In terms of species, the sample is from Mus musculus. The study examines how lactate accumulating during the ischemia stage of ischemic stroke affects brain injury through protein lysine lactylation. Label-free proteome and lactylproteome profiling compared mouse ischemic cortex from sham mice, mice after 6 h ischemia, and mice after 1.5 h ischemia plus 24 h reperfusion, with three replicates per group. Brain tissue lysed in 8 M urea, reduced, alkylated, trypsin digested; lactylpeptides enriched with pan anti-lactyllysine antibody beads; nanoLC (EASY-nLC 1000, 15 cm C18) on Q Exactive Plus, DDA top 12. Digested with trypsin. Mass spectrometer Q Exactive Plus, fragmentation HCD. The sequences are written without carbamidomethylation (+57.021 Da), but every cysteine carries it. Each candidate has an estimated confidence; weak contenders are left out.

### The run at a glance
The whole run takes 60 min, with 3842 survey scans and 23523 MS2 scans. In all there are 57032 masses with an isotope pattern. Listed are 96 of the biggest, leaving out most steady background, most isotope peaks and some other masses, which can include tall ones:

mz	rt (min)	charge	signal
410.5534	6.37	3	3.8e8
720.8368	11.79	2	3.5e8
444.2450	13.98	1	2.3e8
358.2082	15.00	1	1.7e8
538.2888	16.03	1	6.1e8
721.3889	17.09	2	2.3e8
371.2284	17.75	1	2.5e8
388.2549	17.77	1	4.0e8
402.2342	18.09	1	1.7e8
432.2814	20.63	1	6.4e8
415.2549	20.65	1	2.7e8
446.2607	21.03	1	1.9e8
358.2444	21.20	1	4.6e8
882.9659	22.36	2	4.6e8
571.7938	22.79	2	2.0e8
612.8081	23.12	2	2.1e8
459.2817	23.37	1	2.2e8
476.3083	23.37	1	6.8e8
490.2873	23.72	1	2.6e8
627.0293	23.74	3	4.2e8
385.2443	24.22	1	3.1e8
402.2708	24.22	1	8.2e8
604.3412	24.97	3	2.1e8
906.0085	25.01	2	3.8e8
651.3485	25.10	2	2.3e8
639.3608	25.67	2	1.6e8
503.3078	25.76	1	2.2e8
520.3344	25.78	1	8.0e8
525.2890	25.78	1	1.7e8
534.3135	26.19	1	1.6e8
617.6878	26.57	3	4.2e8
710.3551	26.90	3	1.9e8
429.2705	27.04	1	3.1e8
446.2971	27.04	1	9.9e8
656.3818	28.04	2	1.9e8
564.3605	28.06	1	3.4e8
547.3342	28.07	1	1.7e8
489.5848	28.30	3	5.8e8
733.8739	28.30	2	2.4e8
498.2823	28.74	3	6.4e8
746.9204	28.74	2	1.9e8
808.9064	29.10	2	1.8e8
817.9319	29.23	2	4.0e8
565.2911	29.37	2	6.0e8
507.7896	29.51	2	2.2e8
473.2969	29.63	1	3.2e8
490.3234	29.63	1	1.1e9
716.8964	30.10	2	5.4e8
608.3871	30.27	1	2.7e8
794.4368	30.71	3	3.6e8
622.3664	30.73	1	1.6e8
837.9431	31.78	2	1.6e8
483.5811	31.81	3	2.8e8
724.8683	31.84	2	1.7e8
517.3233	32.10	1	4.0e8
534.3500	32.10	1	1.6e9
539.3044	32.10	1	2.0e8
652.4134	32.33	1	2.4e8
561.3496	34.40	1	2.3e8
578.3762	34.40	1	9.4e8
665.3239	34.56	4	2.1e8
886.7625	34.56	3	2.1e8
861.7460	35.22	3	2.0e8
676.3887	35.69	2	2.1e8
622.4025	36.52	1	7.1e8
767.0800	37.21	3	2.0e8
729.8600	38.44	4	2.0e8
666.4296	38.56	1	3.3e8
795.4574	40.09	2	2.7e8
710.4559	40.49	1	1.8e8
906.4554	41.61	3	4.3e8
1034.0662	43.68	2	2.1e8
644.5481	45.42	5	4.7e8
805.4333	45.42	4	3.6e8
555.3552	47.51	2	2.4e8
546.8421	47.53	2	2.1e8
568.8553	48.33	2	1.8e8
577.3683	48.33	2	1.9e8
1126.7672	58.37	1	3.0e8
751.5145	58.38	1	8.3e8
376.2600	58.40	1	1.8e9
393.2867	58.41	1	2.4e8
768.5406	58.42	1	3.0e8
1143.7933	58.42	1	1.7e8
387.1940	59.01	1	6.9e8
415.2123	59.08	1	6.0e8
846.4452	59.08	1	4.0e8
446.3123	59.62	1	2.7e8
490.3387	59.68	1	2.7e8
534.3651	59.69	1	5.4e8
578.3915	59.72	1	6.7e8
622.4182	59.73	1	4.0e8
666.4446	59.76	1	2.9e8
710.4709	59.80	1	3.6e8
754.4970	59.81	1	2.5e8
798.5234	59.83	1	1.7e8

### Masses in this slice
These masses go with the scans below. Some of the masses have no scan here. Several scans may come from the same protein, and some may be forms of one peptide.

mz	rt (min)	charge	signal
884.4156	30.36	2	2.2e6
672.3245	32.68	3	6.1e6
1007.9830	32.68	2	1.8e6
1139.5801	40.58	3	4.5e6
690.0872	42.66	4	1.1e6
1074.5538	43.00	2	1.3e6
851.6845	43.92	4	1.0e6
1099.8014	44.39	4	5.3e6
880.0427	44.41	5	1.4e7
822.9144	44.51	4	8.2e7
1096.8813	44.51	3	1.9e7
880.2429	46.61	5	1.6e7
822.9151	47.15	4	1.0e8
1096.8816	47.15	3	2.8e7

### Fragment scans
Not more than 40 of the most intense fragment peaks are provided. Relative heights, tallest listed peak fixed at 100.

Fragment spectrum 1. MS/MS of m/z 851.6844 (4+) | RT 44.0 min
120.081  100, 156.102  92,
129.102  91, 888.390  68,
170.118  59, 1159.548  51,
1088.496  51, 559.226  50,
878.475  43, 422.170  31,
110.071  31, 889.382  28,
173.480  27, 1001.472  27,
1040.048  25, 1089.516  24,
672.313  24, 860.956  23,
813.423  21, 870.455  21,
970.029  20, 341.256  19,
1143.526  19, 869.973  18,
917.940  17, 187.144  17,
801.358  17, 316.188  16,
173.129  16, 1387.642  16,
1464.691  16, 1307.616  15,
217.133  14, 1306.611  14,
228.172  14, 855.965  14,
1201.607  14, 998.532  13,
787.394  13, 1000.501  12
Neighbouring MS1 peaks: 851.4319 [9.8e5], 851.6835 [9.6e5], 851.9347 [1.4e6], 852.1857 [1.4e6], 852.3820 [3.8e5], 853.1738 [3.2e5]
Matches:
1. KVITAFNDGLNHLDSLK(lac)GTFASLSELHCDK with an M+1 precursor (probable, 90%)
Peak identities:
110.071	imm. H
120.081	imm. F
129.102	y(1)-H2O
228.172	b(2)
341.256	b(3)
422.170	y(3)
559.226	y(4)
672.313	y(5)
801.358	y(6)
813.423	b(15) 2+
860.956	b(16)-H2O 2+
869.973	b(16) 2+
888.390	y(7)
970.029	b(17) 2+
998.532	b(18) 2+
1001.472	y(8)
1040.048	b(19)-H2O 2+
1088.496	y(9)
1159.548	y(10)
1201.607	b(22) 2+
1306.611	y(11)
1307.616	y(11) 13C
1464.691	y(13)

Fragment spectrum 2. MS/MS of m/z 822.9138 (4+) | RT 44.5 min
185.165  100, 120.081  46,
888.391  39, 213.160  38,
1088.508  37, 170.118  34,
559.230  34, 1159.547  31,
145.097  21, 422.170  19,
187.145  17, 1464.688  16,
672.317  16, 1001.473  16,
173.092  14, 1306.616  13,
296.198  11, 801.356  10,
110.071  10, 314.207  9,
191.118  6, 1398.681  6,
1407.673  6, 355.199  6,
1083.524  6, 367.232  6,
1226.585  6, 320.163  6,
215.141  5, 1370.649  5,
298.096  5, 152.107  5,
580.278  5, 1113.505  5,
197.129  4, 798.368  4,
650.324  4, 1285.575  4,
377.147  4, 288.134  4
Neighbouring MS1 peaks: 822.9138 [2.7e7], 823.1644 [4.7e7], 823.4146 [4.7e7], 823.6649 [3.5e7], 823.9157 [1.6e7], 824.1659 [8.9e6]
Matches:
1. VITAFNDGLNHLDSLK(hib)GTFASLSELHCDK (uncertain, 40%)
Peak identities:
110.071	imm. H
120.081	imm. F
145.097	internal-TA-CO
173.092	internal-TA
185.165	a(2)
187.145	internal-IT-CO
197.129	internal-IT-H2O
213.160	b(2)
215.141	internal-IT
296.198	b(3)-H2O
298.096	internal-HC
314.207	b(3)
320.163	internal-TAF
367.232	b(4)-H2O
377.147	internal-FND
422.170	y(3)
559.230	y(4)
580.278	y(10) 2+
672.317	y(5)
801.356	y(6)
888.391	y(7)
1001.473	y(8)
1088.508	y(9)
1159.547	y(10)
1306.616	y(11)
1370.649	y(24)-NH3 2+
1407.673	y(12)
1464.688	y(13)

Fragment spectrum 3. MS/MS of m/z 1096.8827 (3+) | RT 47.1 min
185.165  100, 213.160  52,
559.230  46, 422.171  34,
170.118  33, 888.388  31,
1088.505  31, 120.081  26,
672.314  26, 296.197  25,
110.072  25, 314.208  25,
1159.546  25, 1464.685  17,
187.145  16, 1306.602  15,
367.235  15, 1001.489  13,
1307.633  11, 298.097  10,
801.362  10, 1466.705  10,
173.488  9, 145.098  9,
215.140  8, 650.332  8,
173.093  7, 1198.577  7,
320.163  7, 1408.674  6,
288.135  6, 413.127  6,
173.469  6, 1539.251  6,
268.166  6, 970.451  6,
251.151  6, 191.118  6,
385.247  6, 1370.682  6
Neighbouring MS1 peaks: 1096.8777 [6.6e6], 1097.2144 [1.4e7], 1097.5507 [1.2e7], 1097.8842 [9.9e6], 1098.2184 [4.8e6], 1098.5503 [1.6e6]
Matches:
1. VITAFNDGLNHLDSLK(hib)GTFASLSELHCDK (uncertain, 40%)
Peak identities:
110.072	imm. H
120.081	imm. F
145.098	internal-TA-CO
173.093	internal-TA
185.165	a(2)
187.145	internal-IT-CO
213.160	b(2)
215.140	internal-IT
251.151	internal-HL
296.197	b(3)-H2O
298.097	internal-HC
314.208	b(3)
320.163	internal-TAF
367.235	b(4)-H2O
385.247	b(4)
413.127	internal-HCD
422.171	y(3)
559.230	y(4)
672.314	y(5)
801.362	y(6)
888.388	y(7)
1088.505	y(9)
1159.546	y(10)
1306.602	y(11)
1464.685	y(13)

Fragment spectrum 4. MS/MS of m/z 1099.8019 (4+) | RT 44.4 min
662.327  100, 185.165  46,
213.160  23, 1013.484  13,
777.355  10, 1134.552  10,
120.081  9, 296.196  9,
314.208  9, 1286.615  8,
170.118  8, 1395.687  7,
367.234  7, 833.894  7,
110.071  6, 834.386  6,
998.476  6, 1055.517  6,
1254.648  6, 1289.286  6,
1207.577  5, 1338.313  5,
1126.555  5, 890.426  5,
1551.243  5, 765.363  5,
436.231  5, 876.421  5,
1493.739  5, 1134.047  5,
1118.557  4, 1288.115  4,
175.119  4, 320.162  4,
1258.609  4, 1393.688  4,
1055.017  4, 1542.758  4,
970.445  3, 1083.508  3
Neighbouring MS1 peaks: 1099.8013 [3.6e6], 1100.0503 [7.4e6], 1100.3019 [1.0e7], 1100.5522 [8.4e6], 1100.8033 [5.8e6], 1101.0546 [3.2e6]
Matches:
1. VITAFNDGLNHLDSLK(hib)GTFASLSELHCDKLHVDPENFR (probable, 90%)
Peak identities:
110.071	imm. H
120.081	imm. F
175.119	y(1)
185.165	a(2)
213.160	b(2)
296.196	b(3)-H2O
314.208	b(3)
320.162	internal-TAF
367.234	b(4)-H2O
436.231	y(3)
662.327	y(5)
765.363	y(12) 2+
777.355	y(6)
833.894	y(13) 2+
876.421	y(7)
890.426	y(14) 2+
998.476	y(16) 2+
1013.484	y(8)
1055.017	y(17) 2+
1055.517	y(17) 2+ 13C
1126.555	y(9)
1134.047	y(19) 2+
1134.552	y(19) 2+ 13C
1207.577	y(20) 2+
1254.648	y(10)
1286.615	y(22) 2+
1393.688	y(23) 2+
1493.739	y(25) 2+
1542.758	y(26)-NH3 2+
1551.243	y(26) 2+

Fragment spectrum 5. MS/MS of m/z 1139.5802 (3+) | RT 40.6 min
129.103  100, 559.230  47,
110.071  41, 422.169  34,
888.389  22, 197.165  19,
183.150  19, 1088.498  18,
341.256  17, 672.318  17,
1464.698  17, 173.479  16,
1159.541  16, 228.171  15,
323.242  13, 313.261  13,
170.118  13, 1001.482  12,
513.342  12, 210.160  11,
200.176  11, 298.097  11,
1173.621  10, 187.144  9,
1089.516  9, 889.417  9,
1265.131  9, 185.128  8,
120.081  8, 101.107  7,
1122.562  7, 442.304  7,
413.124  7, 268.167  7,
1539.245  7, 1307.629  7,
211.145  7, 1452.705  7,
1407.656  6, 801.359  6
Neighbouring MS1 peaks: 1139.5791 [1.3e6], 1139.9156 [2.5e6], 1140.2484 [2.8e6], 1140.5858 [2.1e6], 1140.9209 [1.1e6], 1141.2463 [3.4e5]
Matches:
1. KVITAFNDGLNHLDSLK(hib)GTFASLSELHCDK (favoured, 80%)
Peak identities:
101.107	a(1)
110.071	imm. H
120.081	imm. F
129.103	y(1)-H2O
200.176	a(2)
210.160	b(2)-H2O
211.145	b(2)-NH3
228.171	b(2)
298.097	internal-HC
313.261	a(3)
323.242	b(3)-H2O
341.256	b(3)
413.124	internal-HCD
422.169	y(3)
442.304	b(4)
513.342	b(5)
559.230	y(4)
672.318	y(5)
801.359	y(6)
888.389	y(7)
1001.482	y(8)
1088.498	y(9)
1122.562	y(19) 2+
1159.541	y(10)
1173.621	b(11)
1407.656	y(12)
1452.705	y(25) 2+
1464.698	y(13)

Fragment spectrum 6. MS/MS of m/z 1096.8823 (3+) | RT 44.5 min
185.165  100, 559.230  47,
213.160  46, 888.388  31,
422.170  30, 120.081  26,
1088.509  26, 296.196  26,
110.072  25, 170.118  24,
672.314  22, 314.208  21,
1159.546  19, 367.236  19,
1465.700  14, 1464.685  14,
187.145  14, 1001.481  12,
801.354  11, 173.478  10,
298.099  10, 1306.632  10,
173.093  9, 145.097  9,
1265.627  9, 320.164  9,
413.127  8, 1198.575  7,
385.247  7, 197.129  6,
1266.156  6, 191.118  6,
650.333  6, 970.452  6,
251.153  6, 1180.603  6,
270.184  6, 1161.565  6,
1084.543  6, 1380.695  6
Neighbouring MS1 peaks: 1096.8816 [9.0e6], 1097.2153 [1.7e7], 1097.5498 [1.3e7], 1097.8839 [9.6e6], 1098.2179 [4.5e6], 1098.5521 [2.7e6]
Matches:
1. VITAFNDGLNHLDSLK(hib)GTFASLSELHCDK (uncertain, 40%)
Peak identities:
110.072	imm. H
120.081	imm. F
145.097	internal-TA-CO
173.093	internal-TA
185.165	a(2)
213.160	b(2)
251.153	internal-HL
296.196	b(3)-H2O
298.099	internal-HC
314.208	b(3)
320.164	internal-TAF
367.236	b(4)-H2O
385.247	b(4)
413.127	internal-HCD
422.170	y(3)
559.230	y(4)
672.314	y(5)
801.354	y(6)
888.388	y(7)
1001.481	y(8)
1088.509	y(9)
1159.546	y(10)
1306.632	y(11)
1464.685	y(13)
1465.700	y(13) 13C

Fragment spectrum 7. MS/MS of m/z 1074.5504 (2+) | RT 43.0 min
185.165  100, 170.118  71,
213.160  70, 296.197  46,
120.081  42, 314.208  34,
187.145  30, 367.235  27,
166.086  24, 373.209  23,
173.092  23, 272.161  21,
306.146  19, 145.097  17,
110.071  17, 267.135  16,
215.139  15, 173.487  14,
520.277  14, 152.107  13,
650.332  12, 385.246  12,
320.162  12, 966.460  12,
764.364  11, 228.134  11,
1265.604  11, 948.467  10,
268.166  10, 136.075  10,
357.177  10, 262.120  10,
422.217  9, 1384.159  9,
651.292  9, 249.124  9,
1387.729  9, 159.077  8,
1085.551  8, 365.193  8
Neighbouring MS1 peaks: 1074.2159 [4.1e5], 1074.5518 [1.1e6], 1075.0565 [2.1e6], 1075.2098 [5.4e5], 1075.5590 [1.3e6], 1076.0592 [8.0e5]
Matches:
1. VITAFNDGLNHLDSLK(hib)GTF (uncertain, 40%)
Peak identities:
110.071	imm. H
120.081	imm. F
145.097	internal-TA-CO
159.077	internal-GT
166.086	y(1)
173.092	internal-TA
185.165	a(2)
187.145	internal-IT-CO
213.160	b(2)
215.139	internal-IT
228.134	internal-LN
249.124	y(2)-H2O
262.120	internal-FN
267.135	y(2)
272.161	internal-K(hib)G
296.197	b(3)-H2O
306.146	y(3)-H2O
314.208	b(3)
320.162	internal-TAF
365.193	internal-LNH
367.235	b(4)-H2O
373.209	internal-K(hib)GT
385.246	b(4)
422.217	internal-GLNH
520.277	y(4)-H2O
1387.729	y(12)

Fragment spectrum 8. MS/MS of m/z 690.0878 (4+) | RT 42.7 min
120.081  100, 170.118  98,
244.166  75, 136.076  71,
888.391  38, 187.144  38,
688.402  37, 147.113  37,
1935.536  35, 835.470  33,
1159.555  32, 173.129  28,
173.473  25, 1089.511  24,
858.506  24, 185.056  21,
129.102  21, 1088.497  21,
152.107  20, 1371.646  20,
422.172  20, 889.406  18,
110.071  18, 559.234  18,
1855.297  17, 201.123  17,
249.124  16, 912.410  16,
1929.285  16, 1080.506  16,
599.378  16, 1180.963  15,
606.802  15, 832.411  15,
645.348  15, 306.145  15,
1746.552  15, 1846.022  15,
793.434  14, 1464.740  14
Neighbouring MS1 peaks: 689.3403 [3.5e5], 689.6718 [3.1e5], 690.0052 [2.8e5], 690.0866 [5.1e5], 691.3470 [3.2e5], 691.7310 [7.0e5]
Matches:
1. NDGLNHLDSLK(hib)GTFASLSELHCDK (uncertain, 40%)
Peak identities:
110.071	imm. H
120.081	imm. F
129.102	y(1)-H2O
147.113	y(1)
306.145	internal-GTF
422.172	y(3)
559.234	y(4)
888.391	y(7)
1088.497	y(9)
1159.555	y(10)

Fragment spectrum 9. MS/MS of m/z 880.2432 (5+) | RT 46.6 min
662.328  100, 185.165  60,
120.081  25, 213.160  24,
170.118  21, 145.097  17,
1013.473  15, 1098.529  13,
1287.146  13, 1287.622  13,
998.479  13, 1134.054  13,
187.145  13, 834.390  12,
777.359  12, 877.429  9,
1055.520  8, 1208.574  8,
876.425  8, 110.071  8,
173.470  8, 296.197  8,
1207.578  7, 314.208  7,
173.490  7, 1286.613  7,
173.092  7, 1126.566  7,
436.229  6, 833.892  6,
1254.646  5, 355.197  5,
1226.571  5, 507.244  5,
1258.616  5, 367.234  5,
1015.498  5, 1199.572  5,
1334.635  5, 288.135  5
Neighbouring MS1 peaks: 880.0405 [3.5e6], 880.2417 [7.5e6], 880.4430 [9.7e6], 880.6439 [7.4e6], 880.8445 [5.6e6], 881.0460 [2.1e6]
Matches:
1. VITAFNDGLNHLDSLK(hib)GTFASLSELHCDKLHVDPENFR with an M+1 precursor (uncertain, 40%)
Peak identities:
110.071	imm. H
120.081	imm. F
145.097	internal-TA-CO
173.092	internal-TA
185.165	a(2)
213.160	b(2)
296.197	b(3)-H2O
314.208	b(3)
367.234	b(4)-H2O
436.229	y(3)
507.244	y(8) 2+
662.328	y(5)
777.359	y(6)
833.892	y(13) 2+
834.390	y(13) 2+ 13C
876.425	y(7)
877.429	y(7) 13C
998.479	y(16) 2+
1013.473	y(8)
1098.529	y(18) 2+
1126.566	y(9)
1134.054	y(19) 2+
1207.578	y(20) 2+
1254.646	y(10)
1286.613	y(22) 2+

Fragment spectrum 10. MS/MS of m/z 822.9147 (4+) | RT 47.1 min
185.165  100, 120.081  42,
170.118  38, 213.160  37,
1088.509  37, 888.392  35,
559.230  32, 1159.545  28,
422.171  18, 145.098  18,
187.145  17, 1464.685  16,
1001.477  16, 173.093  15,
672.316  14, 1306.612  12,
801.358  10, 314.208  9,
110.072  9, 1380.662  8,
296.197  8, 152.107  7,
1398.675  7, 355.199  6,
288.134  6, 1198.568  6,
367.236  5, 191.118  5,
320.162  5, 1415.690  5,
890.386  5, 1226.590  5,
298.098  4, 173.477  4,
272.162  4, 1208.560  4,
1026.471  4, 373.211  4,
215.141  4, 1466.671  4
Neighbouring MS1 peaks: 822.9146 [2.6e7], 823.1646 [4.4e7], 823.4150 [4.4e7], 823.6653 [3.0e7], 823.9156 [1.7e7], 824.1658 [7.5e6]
Matches:
1. VITAFNDGLNHLDSLK(hib)GTFASLSELHCDK (outside chance, 35%)
Peak identities:
110.072	imm. H
120.081	imm. F
145.098	internal-TA-CO
173.093	internal-TA
185.165	a(2)
187.145	internal-IT-CO
213.160	b(2)
215.141	internal-IT
272.162	internal-K(hib)G
296.197	b(3)-H2O
298.098	internal-HC
314.208	b(3)
320.162	internal-TAF
355.199	internal-K(hib)GT-H2O
367.236	b(4)-H2O
373.211	internal-K(hib)GT
422.171	y(3)
559.230	y(4)
672.316	y(5)
801.358	y(6)
888.392	y(7)
1001.477	y(8)
1088.509	y(9)
1159.545	y(10)
1306.612	y(11)
1464.685	y(13)

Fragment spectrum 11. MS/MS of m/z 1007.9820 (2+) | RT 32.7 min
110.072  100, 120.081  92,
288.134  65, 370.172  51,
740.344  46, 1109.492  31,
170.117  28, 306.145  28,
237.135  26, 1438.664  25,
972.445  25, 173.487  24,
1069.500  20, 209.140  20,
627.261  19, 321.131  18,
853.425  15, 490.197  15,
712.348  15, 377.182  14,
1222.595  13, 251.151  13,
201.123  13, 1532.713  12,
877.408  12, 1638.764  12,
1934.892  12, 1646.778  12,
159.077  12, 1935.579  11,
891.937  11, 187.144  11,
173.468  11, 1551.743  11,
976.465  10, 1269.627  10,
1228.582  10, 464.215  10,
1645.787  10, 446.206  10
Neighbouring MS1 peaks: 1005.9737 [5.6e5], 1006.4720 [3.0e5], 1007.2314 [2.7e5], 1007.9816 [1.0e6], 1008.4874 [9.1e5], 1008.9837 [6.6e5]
Matches:
1. GTFASLSELHCDK(hib)LHVD (probable, 90%)
Peak identities:
110.072	imm. H
120.081	imm. F
159.077	b(2)
201.123	internal-SL
209.140	internal-HV-CO
237.135	internal-HV
251.151	internal-LH
288.134	b(3)-H2O
306.145	b(3)
370.172	y(3)
377.182	b(4)
446.206	b(5)-H2O
464.215	b(5)
490.197	internal-CDK(hib)
891.937	b(15) 2+
972.445	y(7)
1109.492	y(8)
1222.595	y(9)
1438.664	y(11)
1532.713	b(13)
1551.743	y(12)
1638.764	y(13)
1645.787	b(14)
1646.778	b(14) 13C

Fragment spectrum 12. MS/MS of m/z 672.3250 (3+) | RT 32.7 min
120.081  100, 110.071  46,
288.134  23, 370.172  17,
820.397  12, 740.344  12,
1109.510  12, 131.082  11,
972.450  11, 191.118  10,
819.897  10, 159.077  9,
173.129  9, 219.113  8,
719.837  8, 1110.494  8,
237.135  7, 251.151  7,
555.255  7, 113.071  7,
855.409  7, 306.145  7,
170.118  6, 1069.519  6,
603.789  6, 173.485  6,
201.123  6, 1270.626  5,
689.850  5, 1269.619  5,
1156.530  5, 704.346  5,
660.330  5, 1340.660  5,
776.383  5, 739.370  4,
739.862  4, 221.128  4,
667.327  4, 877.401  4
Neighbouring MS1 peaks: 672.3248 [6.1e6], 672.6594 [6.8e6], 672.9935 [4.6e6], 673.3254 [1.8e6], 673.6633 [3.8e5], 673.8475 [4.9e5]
The same neutral mass as scan 11, in a different charge state and at about the same time. Shared peaks include that scan's b(2), b(3), y(3), y(7) and y(8).
Matches:
1. GTFASLSELHCDK(hib)LHVD (probable, 90%)
Peak identities:
110.071	imm. H
120.081	imm. F
131.082	a(2)
159.077	b(2)
173.129	internal-SL-CO
191.118	internal-FA-CO
201.123	internal-SL
219.113	internal-FA
237.135	internal-HV
251.151	internal-LH
288.134	b(3)-H2O
306.145	b(3)
370.172	y(3)
555.255	y(8) 2+
667.327	y(10)-H2O 2+
719.837	y(11) 2+
776.383	y(12) 2+
819.897	y(13) 2+
820.397	y(13) 2+ 13C
855.409	y(14) 2+
972.450	y(7)
1109.510	y(8)

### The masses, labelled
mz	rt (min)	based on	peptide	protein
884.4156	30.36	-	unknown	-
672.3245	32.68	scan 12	GTFASLSELHCDK(hib)LHVD	Hbb-bs (or a close relative)
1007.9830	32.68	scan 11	GTFASLSELHCDK(hib)LHVD	Hbb-bs (or a close relative)
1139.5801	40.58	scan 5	KVITAFNDGLNHLDSLK(hib)GTFASLSELHCDK (uncertain)	Hbb-bs, if the peptide is right
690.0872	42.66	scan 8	NDGLNHLDSLK(hib)GTFASLSELHCDK (only a guess)	Hbb-bs, if the peptide is right
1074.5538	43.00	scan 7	VITAFNDGLNHLDSLK(hib)GTF (only a guess)	Hbb-bs, if the peptide is right
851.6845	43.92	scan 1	KVITAFNDGLNHLDSLK(lac)GTFASLSELHCDK with an M+1 precursor	Hbb-bs
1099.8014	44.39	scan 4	VITAFNDGLNHLDSLK(hib)GTFASLSELHCDKLHVDPENFR	Hbb-bs
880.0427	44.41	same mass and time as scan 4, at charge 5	VITAFNDGLNHLDSLK(hib)GTFASLSELHCDKLHVDPENFR	Hbb-bs
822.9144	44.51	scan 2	VITAFNDGLNHLDSLK(hib)GTFASLSELHCDK (only a guess)	Hbb-bs, if the peptide is right
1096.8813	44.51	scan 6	VITAFNDGLNHLDSLK(hib)GTFASLSELHCDK (only a guess)	Hbb-bs, if the peptide is right
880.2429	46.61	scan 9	VITAFNDGLNHLDSLK(hib)GTFASLSELHCDKLHVDPENFR with an M+1 precursor (only a guess)	Hbb-bs, if the peptide is right
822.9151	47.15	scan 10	VITAFNDGLNHLDSLK(hib)GTFASLSELHCDK (only a guess)	Hbb-bs, if the peptide is right
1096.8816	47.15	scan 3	VITAFNDGLNHLDSLK(hib)GTFASLSELHCDK (only a guess)	Hbb-bs, if the peptide is right

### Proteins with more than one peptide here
- Scans 1, 4, 11 and 12: 3 peptides of Beta-globin (Hbb-bs, A8DUK4). These scans cover residues 67-105 of its 147 residues. 1 of the peptides could also come from a close relative. Scans 2, 3, 5, 6, 7, 8, 9 and 10 may belong here too.